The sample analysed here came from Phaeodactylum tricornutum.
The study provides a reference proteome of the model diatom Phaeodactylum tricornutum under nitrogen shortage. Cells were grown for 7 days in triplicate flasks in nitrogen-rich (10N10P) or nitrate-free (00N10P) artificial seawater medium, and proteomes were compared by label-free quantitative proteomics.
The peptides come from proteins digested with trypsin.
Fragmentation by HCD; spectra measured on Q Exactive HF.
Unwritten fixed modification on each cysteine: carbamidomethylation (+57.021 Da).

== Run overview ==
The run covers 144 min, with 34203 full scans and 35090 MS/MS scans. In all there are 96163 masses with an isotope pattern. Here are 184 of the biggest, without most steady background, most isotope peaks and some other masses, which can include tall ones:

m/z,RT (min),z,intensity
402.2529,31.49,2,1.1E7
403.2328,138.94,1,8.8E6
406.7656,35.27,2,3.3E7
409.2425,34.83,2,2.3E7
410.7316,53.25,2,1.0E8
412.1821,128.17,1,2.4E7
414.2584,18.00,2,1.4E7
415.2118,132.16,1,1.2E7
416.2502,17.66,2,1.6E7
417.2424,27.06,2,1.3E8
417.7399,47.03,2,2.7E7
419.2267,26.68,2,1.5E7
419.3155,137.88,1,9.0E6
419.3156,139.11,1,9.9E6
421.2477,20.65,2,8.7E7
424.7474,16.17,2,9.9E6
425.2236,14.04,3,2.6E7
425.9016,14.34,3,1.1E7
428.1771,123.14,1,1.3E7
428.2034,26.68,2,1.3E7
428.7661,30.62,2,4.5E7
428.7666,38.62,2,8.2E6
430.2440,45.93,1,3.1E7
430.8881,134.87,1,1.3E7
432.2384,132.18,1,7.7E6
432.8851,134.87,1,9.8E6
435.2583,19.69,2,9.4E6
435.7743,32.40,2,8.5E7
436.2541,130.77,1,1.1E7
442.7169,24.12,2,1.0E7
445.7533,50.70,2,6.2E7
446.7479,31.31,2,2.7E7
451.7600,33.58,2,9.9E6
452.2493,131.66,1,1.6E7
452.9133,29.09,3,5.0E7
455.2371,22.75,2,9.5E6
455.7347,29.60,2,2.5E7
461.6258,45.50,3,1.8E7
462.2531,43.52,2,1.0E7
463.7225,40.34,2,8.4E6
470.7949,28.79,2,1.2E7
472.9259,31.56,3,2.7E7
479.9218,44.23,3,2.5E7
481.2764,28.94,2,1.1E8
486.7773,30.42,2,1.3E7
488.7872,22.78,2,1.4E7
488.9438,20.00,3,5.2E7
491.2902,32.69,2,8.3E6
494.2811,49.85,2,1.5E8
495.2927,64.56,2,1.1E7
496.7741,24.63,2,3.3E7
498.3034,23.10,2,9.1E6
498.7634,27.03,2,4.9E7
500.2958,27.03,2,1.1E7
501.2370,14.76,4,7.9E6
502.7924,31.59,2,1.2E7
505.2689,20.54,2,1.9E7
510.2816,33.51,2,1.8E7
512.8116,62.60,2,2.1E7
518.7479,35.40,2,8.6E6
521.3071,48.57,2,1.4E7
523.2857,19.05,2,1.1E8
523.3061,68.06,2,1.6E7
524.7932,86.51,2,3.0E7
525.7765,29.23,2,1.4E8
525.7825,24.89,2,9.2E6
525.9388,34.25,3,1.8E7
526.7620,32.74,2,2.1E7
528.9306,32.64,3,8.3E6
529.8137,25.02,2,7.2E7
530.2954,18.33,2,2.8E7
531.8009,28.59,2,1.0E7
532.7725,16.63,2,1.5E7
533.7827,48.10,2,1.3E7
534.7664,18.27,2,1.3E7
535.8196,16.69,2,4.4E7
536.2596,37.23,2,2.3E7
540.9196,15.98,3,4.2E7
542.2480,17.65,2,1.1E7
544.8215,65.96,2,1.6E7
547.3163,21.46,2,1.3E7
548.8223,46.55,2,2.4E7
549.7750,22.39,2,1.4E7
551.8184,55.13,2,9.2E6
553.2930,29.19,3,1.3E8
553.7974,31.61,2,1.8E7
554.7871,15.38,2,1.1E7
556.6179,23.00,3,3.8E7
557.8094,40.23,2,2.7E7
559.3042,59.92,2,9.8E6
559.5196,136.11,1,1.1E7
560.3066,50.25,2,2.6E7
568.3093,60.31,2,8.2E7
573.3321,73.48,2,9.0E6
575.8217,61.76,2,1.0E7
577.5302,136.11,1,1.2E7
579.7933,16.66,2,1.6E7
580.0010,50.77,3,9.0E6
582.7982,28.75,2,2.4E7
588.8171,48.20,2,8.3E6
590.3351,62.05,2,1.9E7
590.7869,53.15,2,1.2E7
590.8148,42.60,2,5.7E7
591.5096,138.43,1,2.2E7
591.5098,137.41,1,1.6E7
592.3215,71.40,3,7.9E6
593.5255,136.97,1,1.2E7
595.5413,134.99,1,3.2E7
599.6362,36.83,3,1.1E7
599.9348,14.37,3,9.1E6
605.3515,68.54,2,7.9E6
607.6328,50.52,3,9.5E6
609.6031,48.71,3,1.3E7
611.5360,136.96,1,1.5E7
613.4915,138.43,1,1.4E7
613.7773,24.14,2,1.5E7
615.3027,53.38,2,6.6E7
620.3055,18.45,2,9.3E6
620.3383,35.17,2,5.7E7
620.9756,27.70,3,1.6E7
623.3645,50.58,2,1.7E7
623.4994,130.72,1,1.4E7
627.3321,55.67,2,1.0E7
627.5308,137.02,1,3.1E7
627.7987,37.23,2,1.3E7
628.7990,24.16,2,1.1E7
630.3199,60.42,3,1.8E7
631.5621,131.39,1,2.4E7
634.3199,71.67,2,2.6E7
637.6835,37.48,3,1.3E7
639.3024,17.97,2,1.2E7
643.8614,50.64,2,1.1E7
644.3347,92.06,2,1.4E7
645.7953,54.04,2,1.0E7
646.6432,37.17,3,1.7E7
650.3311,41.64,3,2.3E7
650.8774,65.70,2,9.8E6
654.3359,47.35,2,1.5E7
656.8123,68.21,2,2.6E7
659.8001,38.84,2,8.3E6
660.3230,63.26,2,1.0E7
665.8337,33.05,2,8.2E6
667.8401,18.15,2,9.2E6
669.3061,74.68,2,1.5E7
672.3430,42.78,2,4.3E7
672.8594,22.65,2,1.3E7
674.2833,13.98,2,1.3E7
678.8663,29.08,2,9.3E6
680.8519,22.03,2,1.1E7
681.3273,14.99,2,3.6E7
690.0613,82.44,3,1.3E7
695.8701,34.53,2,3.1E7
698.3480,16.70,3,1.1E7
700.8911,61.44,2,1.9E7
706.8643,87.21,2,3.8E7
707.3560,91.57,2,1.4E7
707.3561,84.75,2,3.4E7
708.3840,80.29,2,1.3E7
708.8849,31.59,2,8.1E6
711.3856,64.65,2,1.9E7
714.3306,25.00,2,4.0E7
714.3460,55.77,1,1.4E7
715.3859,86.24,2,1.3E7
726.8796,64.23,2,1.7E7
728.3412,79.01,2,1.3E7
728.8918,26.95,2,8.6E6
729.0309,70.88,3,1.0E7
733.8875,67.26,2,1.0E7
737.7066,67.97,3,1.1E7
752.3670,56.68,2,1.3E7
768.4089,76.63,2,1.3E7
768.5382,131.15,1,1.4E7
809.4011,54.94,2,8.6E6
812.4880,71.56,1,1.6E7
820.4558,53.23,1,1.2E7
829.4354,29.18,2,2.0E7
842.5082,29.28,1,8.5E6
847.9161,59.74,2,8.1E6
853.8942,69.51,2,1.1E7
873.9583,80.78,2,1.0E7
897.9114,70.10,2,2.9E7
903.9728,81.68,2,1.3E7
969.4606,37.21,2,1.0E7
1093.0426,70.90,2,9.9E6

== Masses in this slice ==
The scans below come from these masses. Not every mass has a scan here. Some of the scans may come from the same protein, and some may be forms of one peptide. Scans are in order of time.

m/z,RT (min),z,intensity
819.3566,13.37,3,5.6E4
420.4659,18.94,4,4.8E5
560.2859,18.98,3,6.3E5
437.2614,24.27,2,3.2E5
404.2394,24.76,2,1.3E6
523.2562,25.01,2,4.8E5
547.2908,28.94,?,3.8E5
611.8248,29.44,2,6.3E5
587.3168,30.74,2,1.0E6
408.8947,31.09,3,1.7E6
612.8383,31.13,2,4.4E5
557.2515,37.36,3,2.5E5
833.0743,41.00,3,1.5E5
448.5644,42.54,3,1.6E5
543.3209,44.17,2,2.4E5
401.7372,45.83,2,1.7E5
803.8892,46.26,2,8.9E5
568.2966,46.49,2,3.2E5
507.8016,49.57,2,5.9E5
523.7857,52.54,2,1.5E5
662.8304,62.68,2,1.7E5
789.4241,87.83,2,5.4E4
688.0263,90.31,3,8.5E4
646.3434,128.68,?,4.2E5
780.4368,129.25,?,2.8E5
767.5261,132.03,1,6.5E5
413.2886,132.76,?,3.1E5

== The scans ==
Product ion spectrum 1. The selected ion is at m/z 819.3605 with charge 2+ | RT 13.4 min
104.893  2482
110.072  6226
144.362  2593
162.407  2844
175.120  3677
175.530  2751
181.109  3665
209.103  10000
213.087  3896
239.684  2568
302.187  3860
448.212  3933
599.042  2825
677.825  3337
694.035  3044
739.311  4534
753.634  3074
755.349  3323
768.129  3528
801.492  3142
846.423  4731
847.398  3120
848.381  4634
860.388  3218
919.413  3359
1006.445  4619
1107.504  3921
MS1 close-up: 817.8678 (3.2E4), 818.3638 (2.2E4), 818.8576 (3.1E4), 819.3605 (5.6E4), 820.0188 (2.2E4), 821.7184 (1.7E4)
ID: GTPDGTTSATSPDTGDR at M+2
P(correct): 90%
From: Dihydrolipoamide acetyltransferase component of pyruvate dehydrogenase complex (DHLTA_1, B7FP61)
Assignments: {"y1 +R": 175.120, "y4 +TGD": 448.212, "y8": 848.381, "y9 +A": 919.413, "y10 +S": 1006.445, "y11 +T": 1107.504, "y15²⁺": 739.311}

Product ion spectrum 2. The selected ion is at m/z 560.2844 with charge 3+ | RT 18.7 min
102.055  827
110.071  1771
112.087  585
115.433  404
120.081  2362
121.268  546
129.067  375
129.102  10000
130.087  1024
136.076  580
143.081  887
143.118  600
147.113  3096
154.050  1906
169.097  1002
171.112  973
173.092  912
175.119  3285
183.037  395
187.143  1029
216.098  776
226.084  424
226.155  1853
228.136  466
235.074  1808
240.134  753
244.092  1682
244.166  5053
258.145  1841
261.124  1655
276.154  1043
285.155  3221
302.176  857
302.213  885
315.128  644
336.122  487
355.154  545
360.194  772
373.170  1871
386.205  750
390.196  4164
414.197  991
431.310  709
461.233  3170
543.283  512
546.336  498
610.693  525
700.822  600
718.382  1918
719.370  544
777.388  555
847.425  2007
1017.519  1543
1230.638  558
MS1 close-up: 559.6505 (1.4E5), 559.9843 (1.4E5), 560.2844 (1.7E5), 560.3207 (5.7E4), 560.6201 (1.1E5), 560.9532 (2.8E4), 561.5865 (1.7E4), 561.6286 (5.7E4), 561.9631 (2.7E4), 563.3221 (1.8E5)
ID: SM[Oxidation]TLGGVGLEGDDKKR
P(correct): 99%
From: oligopeptidase A (PHATRDRAFT_8670, B7FPG9)
Assignments: {"y1 +R": 175.119, "y3 +KK": 431.310, "y4 +D": 546.336, "y6 +GD": 718.382, "y7 +E": 847.425, "y9 +GL": 1017.519, "y12 +GGV": 1230.638, "b2 +SM[Oxidation]": 235.074, "b3 +T": 336.122, "imm E": 102.055, "imm R-NH3": 112.087}

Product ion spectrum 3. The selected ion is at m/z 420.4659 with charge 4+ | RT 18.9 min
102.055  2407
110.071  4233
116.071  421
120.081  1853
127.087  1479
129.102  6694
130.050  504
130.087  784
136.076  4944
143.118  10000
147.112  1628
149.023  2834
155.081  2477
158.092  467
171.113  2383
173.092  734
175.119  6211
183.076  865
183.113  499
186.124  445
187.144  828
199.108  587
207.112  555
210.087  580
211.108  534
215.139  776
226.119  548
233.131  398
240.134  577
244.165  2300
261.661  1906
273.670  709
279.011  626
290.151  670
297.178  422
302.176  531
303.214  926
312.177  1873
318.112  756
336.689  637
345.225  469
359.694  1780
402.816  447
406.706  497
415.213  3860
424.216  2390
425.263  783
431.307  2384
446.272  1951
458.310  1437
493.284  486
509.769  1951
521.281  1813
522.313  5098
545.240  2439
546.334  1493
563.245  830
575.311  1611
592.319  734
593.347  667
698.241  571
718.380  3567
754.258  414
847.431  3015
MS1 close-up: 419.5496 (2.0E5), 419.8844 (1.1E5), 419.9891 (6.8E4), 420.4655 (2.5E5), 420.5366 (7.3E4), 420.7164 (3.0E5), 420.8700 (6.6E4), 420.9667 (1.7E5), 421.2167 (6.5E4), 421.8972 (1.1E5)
The same neutral mass as scan 2, in a different charge state and at about the same time. Shared peaks include that scan's y1, y3, y4, y6 and y7.
ID: SM[Oxidation]TLGGVGLEGDDKKR
P(correct): 90%
From: oligopeptidase A (PHATRDRAFT_8670, B7FPG9)
Assignments: {"y1 +R": 175.119, "y2 +K": 303.214, "y3 +K": 431.307, "y4 +D": 546.334, "y4²⁺": 273.670, "y6 +GD": 718.380, "y6²⁺": 359.694, "y6³⁺": 240.134, "y7 +E": 847.431, "y7²⁺": 424.216, "y13⁴⁺": 336.689, "b6": 563.245, "y1-NH3": 158.092, "y7-H2O²⁺": 415.213, "b3-H2O": 318.112, "b6-H2O": 545.240, "imm E": 102.055}

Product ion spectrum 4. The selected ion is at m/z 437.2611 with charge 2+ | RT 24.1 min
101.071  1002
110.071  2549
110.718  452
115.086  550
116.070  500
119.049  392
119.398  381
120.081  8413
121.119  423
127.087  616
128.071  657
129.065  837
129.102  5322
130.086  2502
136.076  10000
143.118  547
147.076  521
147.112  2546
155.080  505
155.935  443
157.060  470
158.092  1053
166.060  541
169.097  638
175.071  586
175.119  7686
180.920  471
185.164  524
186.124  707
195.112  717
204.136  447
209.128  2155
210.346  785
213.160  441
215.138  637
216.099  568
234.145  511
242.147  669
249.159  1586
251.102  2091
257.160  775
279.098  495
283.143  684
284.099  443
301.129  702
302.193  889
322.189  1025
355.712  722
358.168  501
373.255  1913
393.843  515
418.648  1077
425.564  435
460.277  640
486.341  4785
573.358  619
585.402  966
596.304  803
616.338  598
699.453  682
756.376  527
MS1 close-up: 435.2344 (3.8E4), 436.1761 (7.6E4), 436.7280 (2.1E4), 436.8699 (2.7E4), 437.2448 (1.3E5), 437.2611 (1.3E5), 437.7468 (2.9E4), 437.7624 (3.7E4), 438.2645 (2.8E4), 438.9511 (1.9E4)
ID: SSNVLVVR
P(correct): 99%
From: Glucosidase II subunit alpha (PHATRDRAFT_50836, B7FVT3)
Assignments: {"y1 +R": 175.119, "y3 +VV": 373.255, "y4 +L": 486.341, "y5 +V": 585.402, "y6 +N": 699.453, "b2 +SS": 175.071, "y1-NH3": 158.092, "y2-NH3": 257.160, "b2-H2O": 157.060, "a2": 147.076}

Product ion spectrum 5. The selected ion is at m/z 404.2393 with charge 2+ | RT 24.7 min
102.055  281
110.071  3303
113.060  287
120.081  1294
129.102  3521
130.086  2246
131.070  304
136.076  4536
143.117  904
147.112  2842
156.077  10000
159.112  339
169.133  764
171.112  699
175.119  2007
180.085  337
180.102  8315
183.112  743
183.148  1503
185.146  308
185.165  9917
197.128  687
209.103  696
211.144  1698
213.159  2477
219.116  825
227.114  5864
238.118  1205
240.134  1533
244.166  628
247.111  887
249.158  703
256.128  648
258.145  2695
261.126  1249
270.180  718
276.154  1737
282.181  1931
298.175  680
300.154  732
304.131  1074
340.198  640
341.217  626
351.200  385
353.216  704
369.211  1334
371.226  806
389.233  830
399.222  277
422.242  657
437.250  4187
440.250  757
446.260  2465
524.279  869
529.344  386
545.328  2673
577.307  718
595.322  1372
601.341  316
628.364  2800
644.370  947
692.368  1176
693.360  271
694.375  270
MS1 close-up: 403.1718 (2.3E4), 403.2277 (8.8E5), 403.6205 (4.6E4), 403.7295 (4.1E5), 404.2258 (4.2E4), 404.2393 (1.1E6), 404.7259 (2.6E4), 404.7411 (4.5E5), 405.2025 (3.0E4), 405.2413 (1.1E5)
ID: IVASPLAH
P(correct): 99%
From: Dihydrolipoamide acetyltransferase component of pyruvate dehydrogenase complex (DHLTA_1, B7FP61)
Assignments: {"y1 +H": 156.077, "y2 +A": 227.114, "y3 +L": 340.198, "y4 +P": 437.250, "y5 +S": 524.279, "y6 +A": 595.322, "y7 +V": 694.375, "b2 +IV": 213.159, "b4 +AS": 371.226, "y2-H2O": 209.103, "y6-H2O": 577.307, "b4-H2O": 353.216, "a2": 185.165, "int. ASP-H2O": 238.118, "int. VAS-H2O": 240.134, "int. ASP": 256.128, "int. VAS": 258.145, "int. PLA": 282.181, "int. SPL": 298.175, "int. ASPL": 369.211, "imm H": 110.071}

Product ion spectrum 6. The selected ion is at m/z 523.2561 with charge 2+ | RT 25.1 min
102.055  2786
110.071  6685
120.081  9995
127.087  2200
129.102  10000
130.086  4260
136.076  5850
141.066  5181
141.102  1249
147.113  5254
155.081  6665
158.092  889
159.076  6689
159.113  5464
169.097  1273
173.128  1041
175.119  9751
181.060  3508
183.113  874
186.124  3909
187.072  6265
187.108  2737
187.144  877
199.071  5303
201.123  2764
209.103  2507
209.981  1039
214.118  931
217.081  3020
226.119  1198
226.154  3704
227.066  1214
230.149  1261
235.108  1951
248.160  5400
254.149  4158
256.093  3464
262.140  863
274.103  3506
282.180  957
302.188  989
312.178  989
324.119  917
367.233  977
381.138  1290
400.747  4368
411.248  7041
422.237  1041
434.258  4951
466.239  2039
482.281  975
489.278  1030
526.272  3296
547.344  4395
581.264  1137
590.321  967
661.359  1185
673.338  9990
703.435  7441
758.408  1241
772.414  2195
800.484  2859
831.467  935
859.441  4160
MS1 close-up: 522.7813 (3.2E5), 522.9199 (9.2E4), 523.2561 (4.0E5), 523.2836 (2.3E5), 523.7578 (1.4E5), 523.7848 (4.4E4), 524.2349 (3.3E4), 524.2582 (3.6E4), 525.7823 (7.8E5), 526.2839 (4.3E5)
ID: GESVFDVHR
P(correct): 99%
From: oligopeptidase A (PHATRDRAFT_8670, B7FPG9)
Assignments: {"y1 +R": 175.119, "y2 +H": 312.178, "y3 +V": 411.248, "y4 +D": 526.272, "y5 +F": 673.338, "y6 +V": 772.414, "y7 +S": 859.441, "b2 +GE": 187.072, "b3 +S": 274.103, "y1-NH3": 158.092, "b3-H2O": 256.093, "a2": 159.076, "imm E": 102.055, "imm H": 110.071, "imm F": 120.081}
Likely also present: EDPGVISVTK, 2+, precursor 522.78. Ions: y1 147.113, y2 248.160, y4 434.258, y5 547.344, y7 703.435, y8 800.484

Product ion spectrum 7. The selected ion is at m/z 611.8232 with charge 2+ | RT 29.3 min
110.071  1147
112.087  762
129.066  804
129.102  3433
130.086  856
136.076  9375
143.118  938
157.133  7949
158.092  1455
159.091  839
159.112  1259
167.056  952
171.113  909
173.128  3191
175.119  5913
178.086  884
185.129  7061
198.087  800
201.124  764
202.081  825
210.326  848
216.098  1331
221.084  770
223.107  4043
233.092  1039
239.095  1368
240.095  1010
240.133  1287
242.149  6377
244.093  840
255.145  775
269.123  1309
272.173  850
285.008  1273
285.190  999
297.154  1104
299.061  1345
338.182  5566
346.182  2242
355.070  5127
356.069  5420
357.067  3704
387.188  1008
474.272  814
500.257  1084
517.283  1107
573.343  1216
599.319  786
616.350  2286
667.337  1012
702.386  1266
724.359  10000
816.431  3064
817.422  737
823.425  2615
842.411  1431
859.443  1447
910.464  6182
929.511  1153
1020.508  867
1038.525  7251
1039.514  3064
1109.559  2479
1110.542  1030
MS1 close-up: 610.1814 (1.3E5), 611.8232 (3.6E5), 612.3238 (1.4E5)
ID: LAGASVGTVEYR
P(correct): 99%
From: NADH:ubiquinone reductase (non-electrogenic) (PTTT1_LOCUS53510, A0A8J9TFD5)
Assignments: {"y1 +R": 175.119, "y2 +Y": 338.182, "y5 +TVE": 667.337, "y6 +G": 724.359, "y7 +V": 823.425, "y8 +S": 910.464, "y10 +GA": 1038.525, "y11 +A": 1109.559, "b2 +LA": 185.129, "b3 +G": 242.149, "y1-NH3": 158.092, "y10-H2O": 1020.508, "a2": 157.133, "int. AG": 129.066, "int. TV-CO": 173.128, "int. GAS-H2O": 198.087, "int. TV": 201.124, "int. GAS": 216.098, "int. GTVE": 387.188, "imm R-NH3": 112.087, "imm Y": 136.076}

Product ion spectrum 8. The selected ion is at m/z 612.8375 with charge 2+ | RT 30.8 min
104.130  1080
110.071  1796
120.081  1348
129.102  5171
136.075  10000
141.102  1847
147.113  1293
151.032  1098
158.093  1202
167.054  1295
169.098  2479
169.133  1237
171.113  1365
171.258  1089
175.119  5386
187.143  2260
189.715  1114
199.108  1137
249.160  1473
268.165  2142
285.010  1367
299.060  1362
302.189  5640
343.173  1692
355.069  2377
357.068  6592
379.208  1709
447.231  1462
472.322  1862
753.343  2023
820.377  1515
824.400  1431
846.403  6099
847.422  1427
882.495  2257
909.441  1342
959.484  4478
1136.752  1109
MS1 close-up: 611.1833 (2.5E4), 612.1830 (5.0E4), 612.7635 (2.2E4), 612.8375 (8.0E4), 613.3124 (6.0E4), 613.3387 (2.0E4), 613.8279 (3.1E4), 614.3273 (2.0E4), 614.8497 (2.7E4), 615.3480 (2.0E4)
ID: GREPTPDALLR
P(correct): 90%
From: oligopeptidase A (PHATRDRAFT_8670, B7FPG9)
Assignments: {"y1 +R": 175.119, "y4 +ALL": 472.322, "y8": 882.495, "b3 +GRE": 343.173, "b7": 753.343, "b8 +A": 824.400, "y1-NH3": 158.093}

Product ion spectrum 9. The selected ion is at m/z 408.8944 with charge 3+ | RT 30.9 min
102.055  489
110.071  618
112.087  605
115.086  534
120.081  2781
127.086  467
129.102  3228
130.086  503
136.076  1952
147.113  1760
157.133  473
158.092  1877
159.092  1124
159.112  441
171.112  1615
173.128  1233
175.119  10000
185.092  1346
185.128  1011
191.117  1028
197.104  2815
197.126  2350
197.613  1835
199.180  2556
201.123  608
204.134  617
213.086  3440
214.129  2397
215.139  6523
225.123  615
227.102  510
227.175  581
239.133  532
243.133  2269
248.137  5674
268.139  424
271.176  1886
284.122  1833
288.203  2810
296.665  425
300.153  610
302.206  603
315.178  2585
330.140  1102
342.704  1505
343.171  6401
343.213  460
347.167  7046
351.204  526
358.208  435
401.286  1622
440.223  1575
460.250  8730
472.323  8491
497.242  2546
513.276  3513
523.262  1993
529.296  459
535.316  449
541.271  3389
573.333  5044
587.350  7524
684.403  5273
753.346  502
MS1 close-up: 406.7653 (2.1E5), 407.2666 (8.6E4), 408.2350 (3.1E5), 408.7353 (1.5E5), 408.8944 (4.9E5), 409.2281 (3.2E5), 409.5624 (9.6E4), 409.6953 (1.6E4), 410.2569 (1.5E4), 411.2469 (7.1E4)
The same neutral mass as scan 8, at another charge and at about the same time. The peaks in common include scan 8's b3, b7, y1 and y4.
ID: GREPTPDALLR
P(correct): 99%
From: oligopeptidase A (PHATRDRAFT_8670, B7FPG9)
Assignments: {"y1 +R": 175.119, "y2 +L": 288.203, "y3 +L": 401.286, "y4 +A": 472.323, "y5 +D": 587.350, "y6 +P": 684.403, "y6²⁺": 342.704, "b2 +GR": 214.129, "b3 +E": 343.171, "b4 +P": 440.223, "b5 +T": 541.271, "b7 +PD": 753.346, "y1-NH3": 158.092, "y2-NH3": 271.176, "b2-NH3": 197.104, "b5-H2O": 523.262, "a3": 315.178, "a5": 513.276, "int. AL-CO": 157.133, "int. PD-CO": 185.092, "int. AL": 185.128, "int. LL-CO": 199.180, "int. PD": 213.086, "int. EP": 227.102, "int. LL": 227.175, "int. PDA": 284.122, "int. DAL": 300.153, "imm E": 102.055, "imm R-NH3": 112.087}

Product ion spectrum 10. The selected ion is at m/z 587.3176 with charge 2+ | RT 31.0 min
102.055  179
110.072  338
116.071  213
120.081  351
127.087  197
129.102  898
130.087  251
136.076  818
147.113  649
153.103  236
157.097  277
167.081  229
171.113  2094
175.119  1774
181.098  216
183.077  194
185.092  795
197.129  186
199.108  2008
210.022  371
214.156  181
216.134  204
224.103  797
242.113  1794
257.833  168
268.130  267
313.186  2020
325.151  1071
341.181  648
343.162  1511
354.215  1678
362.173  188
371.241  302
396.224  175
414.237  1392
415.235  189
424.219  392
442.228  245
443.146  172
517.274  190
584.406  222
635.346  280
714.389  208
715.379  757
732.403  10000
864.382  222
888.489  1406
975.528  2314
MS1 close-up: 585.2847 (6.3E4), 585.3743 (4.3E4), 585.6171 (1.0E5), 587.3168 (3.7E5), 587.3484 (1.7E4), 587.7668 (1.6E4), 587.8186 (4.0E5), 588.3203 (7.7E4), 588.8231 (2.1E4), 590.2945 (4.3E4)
ID: TPSGVPTYPVR
P(correct): 99%
From: Rieske domain-containing protein (PTTT1_LOCUS2448, A0A8J9X0V7)
Assignments: {"y1 +R": 175.119, "y3 +PV": 371.241, "y5 +TY": 635.346, "y6 +P": 732.403, "y8 +GV": 888.489, "y9 +S": 975.528, "b2 +TP": 199.108, "b4 +SG": 343.162, "b5 +V": 442.228, "y3-NH3": 354.215, "y4-NH3": 517.274, "y6-H2O": 714.389, "y6-NH3": 715.379, "b2-H2O": 181.098, "b3-H2O": 268.130, "b4-H2O": 325.151, "b5-H2O": 424.219, "a2": 171.113, "a5": 414.237, "int. GV-CO": 129.102, "int. GV": 157.097, "int. PS-H2O": 167.081, "int. PS": 185.092, "int. VP": 197.129, "int. PSG-H2O": 224.103, "int. PSG": 242.113, "int. PSGV": 341.181, "int. PTY": 362.173, "imm Y": 136.076}

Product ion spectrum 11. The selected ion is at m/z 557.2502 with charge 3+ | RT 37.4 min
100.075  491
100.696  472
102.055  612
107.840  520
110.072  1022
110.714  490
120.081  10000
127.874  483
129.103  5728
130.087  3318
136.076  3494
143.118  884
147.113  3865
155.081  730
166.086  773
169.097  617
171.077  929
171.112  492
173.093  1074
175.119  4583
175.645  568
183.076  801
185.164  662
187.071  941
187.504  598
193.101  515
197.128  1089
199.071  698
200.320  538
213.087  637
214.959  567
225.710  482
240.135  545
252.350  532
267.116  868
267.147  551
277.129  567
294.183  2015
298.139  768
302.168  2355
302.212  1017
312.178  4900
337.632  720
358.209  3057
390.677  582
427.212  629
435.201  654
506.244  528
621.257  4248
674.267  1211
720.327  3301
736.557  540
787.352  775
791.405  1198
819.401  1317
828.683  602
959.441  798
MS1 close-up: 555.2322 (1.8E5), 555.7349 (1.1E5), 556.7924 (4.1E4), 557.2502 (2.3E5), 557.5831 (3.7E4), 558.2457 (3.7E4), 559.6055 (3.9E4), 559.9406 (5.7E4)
ID: ESVM[Oxidation]FTATLSCDHR
P(correct): 85%
From: Dihydrolipoamide acetyltransferase component of pyruvate dehydrogenase complex (DHLTA_1, B7FP61)
Assignments: {"y1 +R": 175.119, "y2 +H": 312.178, "y5 +SCD": 674.267, "y6 +L": 787.352, "y8 +AT": 959.441, "b2-H2O": 199.071, "b3-H2O": 298.139, "a1": 102.055, "imm H": 110.072, "imm F": 120.081}

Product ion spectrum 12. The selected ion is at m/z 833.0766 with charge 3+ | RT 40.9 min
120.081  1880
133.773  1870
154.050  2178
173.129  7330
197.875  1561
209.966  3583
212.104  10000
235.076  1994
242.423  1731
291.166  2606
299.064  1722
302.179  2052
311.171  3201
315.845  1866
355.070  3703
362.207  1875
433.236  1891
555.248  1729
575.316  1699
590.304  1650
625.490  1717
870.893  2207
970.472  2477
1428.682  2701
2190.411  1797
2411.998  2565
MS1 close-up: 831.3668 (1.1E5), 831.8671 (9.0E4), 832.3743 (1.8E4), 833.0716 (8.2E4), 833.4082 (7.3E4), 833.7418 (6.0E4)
ID: TVPNVFVGGQHVGGNDDTQAAAASGK
P(correct): 60%
From: Glutaredoxin (GLRXC1, B7FSF4), if the peptide is right
Assignments: {"y3 +SGK": 291.166, "y4 +A": 362.207, "y5 +A": 433.236, "y7 +AA": 575.316, "y19²⁺": 870.893, "a2": 173.129, "int. VPN": 311.171, "imm F": 120.081}

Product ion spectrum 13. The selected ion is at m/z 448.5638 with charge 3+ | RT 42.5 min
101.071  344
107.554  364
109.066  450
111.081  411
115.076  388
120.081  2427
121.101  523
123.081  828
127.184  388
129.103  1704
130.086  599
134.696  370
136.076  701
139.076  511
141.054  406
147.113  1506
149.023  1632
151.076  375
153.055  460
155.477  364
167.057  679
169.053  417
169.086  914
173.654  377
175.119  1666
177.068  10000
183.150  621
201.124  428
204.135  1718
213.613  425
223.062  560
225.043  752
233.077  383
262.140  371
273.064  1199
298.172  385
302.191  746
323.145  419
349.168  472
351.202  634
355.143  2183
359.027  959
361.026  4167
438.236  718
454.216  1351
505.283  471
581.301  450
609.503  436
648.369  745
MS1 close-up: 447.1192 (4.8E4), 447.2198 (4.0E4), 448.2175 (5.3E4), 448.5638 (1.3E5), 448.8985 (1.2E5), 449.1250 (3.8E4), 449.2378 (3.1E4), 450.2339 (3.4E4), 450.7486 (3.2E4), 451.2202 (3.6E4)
ID: CPPVNQPLSFGK
P(correct): 99%
From: Rieske domain-containing protein (PTTT1_LOCUS2448, A0A8J9X0V7)
Assignments: {"y1 +K": 147.113, "y2 +G": 204.135, "y3 +F": 351.202, "y4 +S": 438.236, "y6 +PL": 648.369, "b3 +CPP": 355.143, "b4 +V": 454.216, "y1-H2O": 129.103, "y1-NH3": 130.086, "imm Q": 101.071, "imm F": 120.081}

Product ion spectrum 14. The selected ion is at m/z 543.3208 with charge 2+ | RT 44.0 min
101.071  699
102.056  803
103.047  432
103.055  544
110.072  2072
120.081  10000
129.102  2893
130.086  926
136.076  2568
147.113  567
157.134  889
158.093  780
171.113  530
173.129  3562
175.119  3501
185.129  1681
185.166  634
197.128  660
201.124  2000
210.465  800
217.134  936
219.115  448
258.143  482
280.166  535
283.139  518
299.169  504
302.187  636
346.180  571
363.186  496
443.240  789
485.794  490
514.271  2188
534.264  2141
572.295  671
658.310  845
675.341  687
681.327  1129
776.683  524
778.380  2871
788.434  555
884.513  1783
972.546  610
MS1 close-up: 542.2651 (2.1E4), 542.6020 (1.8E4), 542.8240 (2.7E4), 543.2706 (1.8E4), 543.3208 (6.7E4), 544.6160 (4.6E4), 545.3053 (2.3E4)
ID: IALLQSEGVR
P(correct): 99%
From: Methylated-DNA--protein-cysteine methyltransferase (PTTT1_LOCUS10626, A0A8J9X183)
Assignments: {"y1 +R": 175.119, "y6": 675.341, "y7 +L": 788.434, "y9 +AL": 972.546, "b2 +IA": 185.129, "y1-NH3": 158.093, "y6-NH3": 658.310, "a2": 157.134, "imm Q": 101.071, "imm E": 102.056}

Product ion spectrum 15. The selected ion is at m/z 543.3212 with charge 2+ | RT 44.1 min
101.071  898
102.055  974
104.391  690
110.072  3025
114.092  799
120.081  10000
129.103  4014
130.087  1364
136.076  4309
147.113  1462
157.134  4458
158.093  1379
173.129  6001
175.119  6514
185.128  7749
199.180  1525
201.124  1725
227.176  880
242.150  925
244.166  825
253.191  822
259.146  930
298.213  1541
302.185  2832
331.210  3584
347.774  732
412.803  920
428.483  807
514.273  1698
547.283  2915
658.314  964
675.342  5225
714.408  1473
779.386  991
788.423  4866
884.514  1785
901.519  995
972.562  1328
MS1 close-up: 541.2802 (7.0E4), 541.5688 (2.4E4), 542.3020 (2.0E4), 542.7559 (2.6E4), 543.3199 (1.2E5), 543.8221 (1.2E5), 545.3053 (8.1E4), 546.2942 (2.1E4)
Same precursor as scan 14 and at about the same time. Shared peaks include that scan's b2, y1, y6, y7 and y9.
ID: IALLQSEGVR
P(correct): 99%
From: Methylated-DNA--protein-cysteine methyltransferase (PTTT1_LOCUS10626, A0A8J9X183)
Assignments: {"y1 +R": 175.119, "y3 +GV": 331.210, "y5 +SE": 547.283, "y6 +Q": 675.342, "y7 +L": 788.423, "y8 +L": 901.519, "y9 +A": 972.562, "b2 +IA": 185.128, "b3 +L": 298.213, "y1-NH3": 158.093, "y6-NH3": 658.314, "a2": 157.134, "int. LL-CO": 199.180, "int. LL": 227.176, "int. LQ": 242.150, "imm Q": 101.071, "imm E": 102.055}

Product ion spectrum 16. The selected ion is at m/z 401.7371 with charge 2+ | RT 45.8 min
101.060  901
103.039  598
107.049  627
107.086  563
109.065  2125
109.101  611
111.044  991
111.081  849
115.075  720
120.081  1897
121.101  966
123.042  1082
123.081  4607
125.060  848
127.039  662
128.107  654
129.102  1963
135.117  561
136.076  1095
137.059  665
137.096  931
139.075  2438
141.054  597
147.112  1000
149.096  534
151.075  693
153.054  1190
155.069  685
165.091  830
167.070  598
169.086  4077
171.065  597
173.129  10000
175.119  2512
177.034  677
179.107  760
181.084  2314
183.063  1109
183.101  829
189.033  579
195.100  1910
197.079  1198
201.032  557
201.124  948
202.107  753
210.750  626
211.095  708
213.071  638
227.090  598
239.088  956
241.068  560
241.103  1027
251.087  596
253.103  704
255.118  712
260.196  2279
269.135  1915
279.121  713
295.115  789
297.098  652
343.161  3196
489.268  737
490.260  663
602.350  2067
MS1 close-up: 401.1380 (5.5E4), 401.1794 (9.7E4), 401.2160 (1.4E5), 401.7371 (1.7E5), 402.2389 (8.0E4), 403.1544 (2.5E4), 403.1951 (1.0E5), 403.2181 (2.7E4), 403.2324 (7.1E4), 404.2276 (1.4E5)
ID: SLLNDLK
P(correct): 80%
From: Glutaredoxin (GLRXC1, B7FSF4), if the peptide is right
Assignments: {"y1 +K": 147.112, "y2 +L": 260.196, "y4 +ND": 489.268, "y5 +L": 602.350, "b2 +SL": 201.124, "y1-H2O": 129.102, "a2": 173.129, "int. LND": 343.161}

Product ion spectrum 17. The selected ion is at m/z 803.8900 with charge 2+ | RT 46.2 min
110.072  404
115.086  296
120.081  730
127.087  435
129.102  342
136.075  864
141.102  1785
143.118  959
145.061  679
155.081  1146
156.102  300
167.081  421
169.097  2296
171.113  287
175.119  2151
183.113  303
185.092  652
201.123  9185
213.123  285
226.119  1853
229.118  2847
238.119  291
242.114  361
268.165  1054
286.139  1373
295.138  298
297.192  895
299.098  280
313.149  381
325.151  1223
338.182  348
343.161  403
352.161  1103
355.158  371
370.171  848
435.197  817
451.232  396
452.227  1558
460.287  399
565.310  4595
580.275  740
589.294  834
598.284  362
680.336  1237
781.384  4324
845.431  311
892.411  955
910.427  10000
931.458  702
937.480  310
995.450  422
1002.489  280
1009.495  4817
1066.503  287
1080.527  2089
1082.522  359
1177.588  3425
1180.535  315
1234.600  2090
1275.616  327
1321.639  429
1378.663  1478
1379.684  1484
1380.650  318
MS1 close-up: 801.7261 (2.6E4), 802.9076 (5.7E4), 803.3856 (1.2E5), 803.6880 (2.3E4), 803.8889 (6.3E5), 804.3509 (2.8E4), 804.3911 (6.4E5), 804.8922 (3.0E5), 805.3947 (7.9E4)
ID: AVPSANASWM[Oxidation]DSVVR at M+1
P(correct): 65%
From: Dihydrolipoamide acetyltransferase component of pyruvate dehydrogenase complex (DHLTA_1, B7FP61), if the peptide is right
Assignments: {"y1 +R": 175.119, "y4 +SVV": 460.287, "y9": 1066.503, "y10 +N": 1180.535, "b2 +AV": 171.113, "b3 +P": 268.165, "y8-CH4SO": 931.458, "b8-H2O": 680.336, "a2": 143.118}

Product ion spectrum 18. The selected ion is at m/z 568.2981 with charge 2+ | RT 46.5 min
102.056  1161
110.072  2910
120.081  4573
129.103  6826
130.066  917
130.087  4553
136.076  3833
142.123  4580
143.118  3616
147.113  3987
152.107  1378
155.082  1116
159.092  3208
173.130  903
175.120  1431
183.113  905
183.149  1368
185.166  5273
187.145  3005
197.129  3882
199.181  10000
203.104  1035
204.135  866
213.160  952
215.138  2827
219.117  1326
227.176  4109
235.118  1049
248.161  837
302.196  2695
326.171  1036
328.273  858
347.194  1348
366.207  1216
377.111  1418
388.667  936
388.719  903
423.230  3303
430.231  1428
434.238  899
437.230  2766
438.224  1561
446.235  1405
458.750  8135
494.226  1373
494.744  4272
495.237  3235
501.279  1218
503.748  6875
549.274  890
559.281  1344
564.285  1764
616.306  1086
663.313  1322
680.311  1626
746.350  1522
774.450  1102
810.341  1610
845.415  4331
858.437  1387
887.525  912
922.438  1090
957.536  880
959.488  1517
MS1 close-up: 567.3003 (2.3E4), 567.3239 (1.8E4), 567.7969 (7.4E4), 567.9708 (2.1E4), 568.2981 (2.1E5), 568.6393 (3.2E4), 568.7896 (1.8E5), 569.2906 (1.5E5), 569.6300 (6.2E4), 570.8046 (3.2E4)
ID: LLVM[Oxidation]NDWTK
P(correct): 90%
From: NADH:ubiquinone reductase (non-electrogenic) (PTTT1_LOCUS53510, A0A8J9TFD5)
Assignments: {"y1 +K": 147.113, "y2 +T": 248.161, "y3 +W": 434.238, "y4 +D": 549.274, "y5 +N": 663.313, "y6 +M[Oxidation]": 810.341, "b2 +LL": 227.176, "y1-H2O": 129.103, "y1-NH3": 130.087, "y6-CH4SO": 746.350, "y7-CH4SO": 845.415, "a2": 199.181, "prec-H2O²⁺": 559.281, "int. M[Oxidation]ND": 377.111, "imm W": 159.092}

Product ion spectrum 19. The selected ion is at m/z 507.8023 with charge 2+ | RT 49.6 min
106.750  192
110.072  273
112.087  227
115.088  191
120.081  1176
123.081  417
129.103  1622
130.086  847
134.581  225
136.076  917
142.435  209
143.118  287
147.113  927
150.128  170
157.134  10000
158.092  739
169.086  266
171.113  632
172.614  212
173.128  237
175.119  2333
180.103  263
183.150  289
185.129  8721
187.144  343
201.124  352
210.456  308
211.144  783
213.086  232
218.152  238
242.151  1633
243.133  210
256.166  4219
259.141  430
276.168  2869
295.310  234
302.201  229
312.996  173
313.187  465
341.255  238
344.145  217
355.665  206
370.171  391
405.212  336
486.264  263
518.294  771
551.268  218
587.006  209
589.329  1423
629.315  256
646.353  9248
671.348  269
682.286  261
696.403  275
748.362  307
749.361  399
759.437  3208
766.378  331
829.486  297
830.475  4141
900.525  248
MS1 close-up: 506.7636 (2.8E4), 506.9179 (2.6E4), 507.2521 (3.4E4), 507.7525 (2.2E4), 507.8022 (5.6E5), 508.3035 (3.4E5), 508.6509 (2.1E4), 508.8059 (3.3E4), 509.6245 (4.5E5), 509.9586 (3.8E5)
ID: ALAIGALETR
P(correct): 99%
From: Dihydrolipoamide acetyltransferase component of pyruvate dehydrogenase complex (DHLTA_1, B7FP61)
Assignments: {"y1 +R": 175.119, "y2 +T": 276.168, "y3 +E": 405.212, "y4 +L": 518.294, "y5 +A": 589.329, "y6 +G": 646.353, "y7 +I": 759.437, "y8 +A": 830.475, "b2 +AL": 185.129, "b3 +A": 256.166, "y1-NH3": 158.092, "y2-NH3": 259.141, "a2": 157.134, "int. IG-CO": 143.118, "int. IG": 171.113, "int. AIG": 242.151, "int. LE": 243.133, "int. AIGA": 313.187, "imm R-NH3": 112.087}

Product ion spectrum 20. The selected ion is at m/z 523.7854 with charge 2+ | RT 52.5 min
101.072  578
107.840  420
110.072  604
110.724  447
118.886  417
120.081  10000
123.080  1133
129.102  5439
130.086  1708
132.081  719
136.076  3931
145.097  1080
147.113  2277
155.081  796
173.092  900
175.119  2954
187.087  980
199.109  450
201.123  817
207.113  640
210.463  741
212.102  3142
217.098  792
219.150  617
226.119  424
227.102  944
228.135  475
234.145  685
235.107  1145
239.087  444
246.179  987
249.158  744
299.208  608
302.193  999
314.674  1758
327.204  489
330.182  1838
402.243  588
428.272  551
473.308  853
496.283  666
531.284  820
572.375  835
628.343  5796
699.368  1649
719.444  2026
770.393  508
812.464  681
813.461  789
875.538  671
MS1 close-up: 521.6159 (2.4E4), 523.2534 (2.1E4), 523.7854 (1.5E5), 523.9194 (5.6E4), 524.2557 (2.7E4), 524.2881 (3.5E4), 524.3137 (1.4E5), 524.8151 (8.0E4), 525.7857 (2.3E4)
ID: FSLAPEINR
P(correct): 99%
From: Uncharacterized protein (PHATRDRAFT_11883, B7FWZ2)
Assignments: {"y1 +R": 175.119, "y3 +IN": 402.243, "y4 +E": 531.284, "y5 +P": 628.343, "y5²⁺": 314.674, "y6 +A": 699.368, "y7 +L": 812.464, "b2 +FS": 235.107, "b2-H2O": 217.098, "b3-H2O": 330.182, "a2": 207.113, "int. PE-CO": 199.109, "int. SL": 201.123, "int. PE": 227.102, "int. IN": 228.135, "imm F": 120.081}
Likely also present: ATGVFVGGIVK, 2+, precursor 524.31. Ions: y1 147.113, b2 173.092, y2 246.179, y5 473.308, y6 572.375, y7 719.444, y9 875.538

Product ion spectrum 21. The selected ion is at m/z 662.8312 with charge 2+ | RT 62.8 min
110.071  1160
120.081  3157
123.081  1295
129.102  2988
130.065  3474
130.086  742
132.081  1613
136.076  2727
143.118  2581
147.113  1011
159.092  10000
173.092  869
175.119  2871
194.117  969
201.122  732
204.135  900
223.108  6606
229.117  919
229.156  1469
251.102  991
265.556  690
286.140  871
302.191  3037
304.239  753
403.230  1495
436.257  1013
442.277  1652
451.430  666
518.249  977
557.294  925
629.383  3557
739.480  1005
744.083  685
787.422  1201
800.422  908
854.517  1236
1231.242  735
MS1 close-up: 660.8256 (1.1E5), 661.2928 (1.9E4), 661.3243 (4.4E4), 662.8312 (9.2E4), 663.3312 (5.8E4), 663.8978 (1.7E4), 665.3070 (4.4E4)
ID: SYWTGVLDAQGK
P(correct): 99%
From: Rieske domain-containing protein (PTTT1_LOCUS2448, A0A8J9X0V7)
Assignments: {"y1 +K": 147.113, "y2 +G": 204.135, "y4 +AQ": 403.230, "y5 +D": 518.249, "y8 +GVL": 787.422, "b2 +SY": 251.102, "y1-H2O": 129.102, "y1-NH3": 130.086, "a2": 223.108, "imm Y": 136.076, "imm W": 159.092}

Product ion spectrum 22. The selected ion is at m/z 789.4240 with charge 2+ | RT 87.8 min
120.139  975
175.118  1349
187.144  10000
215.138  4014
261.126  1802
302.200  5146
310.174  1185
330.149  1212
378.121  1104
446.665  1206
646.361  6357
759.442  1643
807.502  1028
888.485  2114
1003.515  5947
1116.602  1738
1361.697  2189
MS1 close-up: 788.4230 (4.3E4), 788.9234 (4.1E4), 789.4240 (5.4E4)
ID: TISSAIDEIPVFQR at M+2
P(correct): 99%
From: Glucosidase II subunit alpha (PHATRDRAFT_50836, B7FVT3)
Assignments: {"y1 +R": 175.118, "y5": 646.361, "y6 +I": 759.442, "y7 +E": 888.485, "y8 +D": 1003.515, "y9 +I": 1116.602, "y12 +SSA": 1361.697, "b2 +TI": 215.138, "a2": 187.144}

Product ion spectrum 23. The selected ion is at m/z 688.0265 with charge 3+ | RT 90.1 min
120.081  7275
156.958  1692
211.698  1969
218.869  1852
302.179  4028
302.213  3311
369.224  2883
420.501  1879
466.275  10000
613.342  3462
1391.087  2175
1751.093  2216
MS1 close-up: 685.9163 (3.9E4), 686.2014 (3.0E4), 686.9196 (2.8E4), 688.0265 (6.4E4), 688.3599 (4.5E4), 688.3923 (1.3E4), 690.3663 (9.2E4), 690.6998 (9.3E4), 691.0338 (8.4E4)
ID: KFEFTPALTEDGIFPPPR
P(correct): 60%
From: NADH:ubiquinone reductase (non-electrogenic) (PTTT1_LOCUS53510, A0A8J9TFD5), if the peptide is right
Assignments: {"y3 +PPR": 369.224, "y4 +P": 466.275, "y5 +F": 613.342, "imm F": 120.081}

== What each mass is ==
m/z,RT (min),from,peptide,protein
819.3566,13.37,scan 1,GTPDGTTSATSPDTGDR at M+2,Dihydrolipoamide acetyltransferase component of pyruvate dehydrogenase complex (B7FP61)
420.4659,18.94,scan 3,SM[Oxidation]TLGGVGLEGDDKKR,oligopeptidase A (B7FPG9)
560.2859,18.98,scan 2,SM[Oxidation]TLGGVGLEGDDKKR,oligopeptidase A (B7FPG9)
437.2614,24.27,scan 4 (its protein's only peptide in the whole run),SSNVLVVR,Glucosidase II subunit alpha (B7FVT3) (rests on one peptide)
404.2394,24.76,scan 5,IVASPLAH,Dihydrolipoamide acetyltransferase component of pyruvate dehydrogenase complex (B7FP61)
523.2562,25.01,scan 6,GESVFDVHR,oligopeptidase A (B7FPG9)
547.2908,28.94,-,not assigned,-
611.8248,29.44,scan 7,LAGASVGTVEYR,NADH:ubiquinone reductase (non-electrogenic) (A0A8J9TFD5)
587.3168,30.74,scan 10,TPSGVPTYPVR,Rieske domain-containing protein (A0A8J9X0V7)
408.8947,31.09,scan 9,GREPTPDALLR,oligopeptidase A (B7FPG9)
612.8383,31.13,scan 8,GREPTPDALLR,oligopeptidase A (B7FPG9)
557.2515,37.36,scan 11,ESVM[Oxidation]FTATLSCDHR,Dihydrolipoamide acetyltransferase component of pyruvate dehydrogenase complex (B7FP61)
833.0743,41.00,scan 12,TVPNVFVGGQHVGGNDDTQAAAASGK (uncertain),"GLRXC1, if the peptide is right"
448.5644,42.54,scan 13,CPPVNQPLSFGK,Rieske domain-containing protein (A0A8J9X0V7)
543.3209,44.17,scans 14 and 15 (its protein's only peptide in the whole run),IALLQSEGVR,Methylated-DNA--protein-cysteine methyltransferase (A0A8J9X183) (rests on one peptide)
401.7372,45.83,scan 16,SLLNDLK (uncertain),"GLRXC1, if the peptide is right"
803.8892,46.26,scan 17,AVPSANASWM[Oxidation]DSVVR at M+1 (uncertain),"Dihydrolipoamide acetyltransferase component of pyruvate dehydrogenase complex (B7FP61), if the peptide is right"
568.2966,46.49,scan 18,LLVM[Oxidation]NDWTK,NADH:ubiquinone reductase (non-electrogenic) (A0A8J9TFD5)
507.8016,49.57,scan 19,ALAIGALETR,Dihydrolipoamide acetyltransferase component of pyruvate dehydrogenase complex (B7FP61)
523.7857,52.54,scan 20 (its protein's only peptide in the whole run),FSLAPEINR,Uncharacterized protein (B7FWZ2) (rests on one peptide)
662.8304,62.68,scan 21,SYWTGVLDAQGK,Rieske domain-containing protein (A0A8J9X0V7)
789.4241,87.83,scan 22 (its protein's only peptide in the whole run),TISSAIDEIPVFQR at M+2,Glucosidase II subunit alpha (B7FVT3) (rests on one peptide)
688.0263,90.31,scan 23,KFEFTPALTEDGIFPPPR (uncertain),"NADH:ubiquinone reductase (non-electrogenic) (A0A8J9TFD5), if the peptide is right"
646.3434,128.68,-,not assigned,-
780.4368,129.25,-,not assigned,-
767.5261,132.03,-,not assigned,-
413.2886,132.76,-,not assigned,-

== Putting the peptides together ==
- Scans 1, 5, 11 and 19: 4 peptides of Dihydrolipoamide acetyltransferase component of pyruvate dehydrogenase complex (DHLTA_1, B7FP61). These scans cover residues 175-199, 429-438 and 453-466 of its 492 residues. Scan 17 may belong here too.
- Scans 2, 3, 6, 8 and 9: 3 peptides of oligopeptidase A (PHATRDRAFT_8670, B7FPG9). These scans cover residues 151-166, 612-620 and 711-721 of its 726 residues.
- Scans 4 and 22: 2 peptides of Glucosidase II subunit alpha (PHATRDRAFT_50836, B7FVT3). These scans cover residues 574-587 and 690-697 of its 712 residues.
- Scans 7 and 18: 2 peptides of NADH:ubiquinone reductase (non-electrogenic) (PTTT1_LOCUS53510, A0A8J9TFD5). These scans cover residues 214-225 and 635-643 of its 654 residues. Scan 23 may belong here too.
- Scans 10, 13 and 21: 3 peptides of Rieske domain-containing protein (PTTT1_LOCUS2448, A0A8J9X0V7). These scans cover residues 43-54, 95-105 and 126-137 of its 143 residues.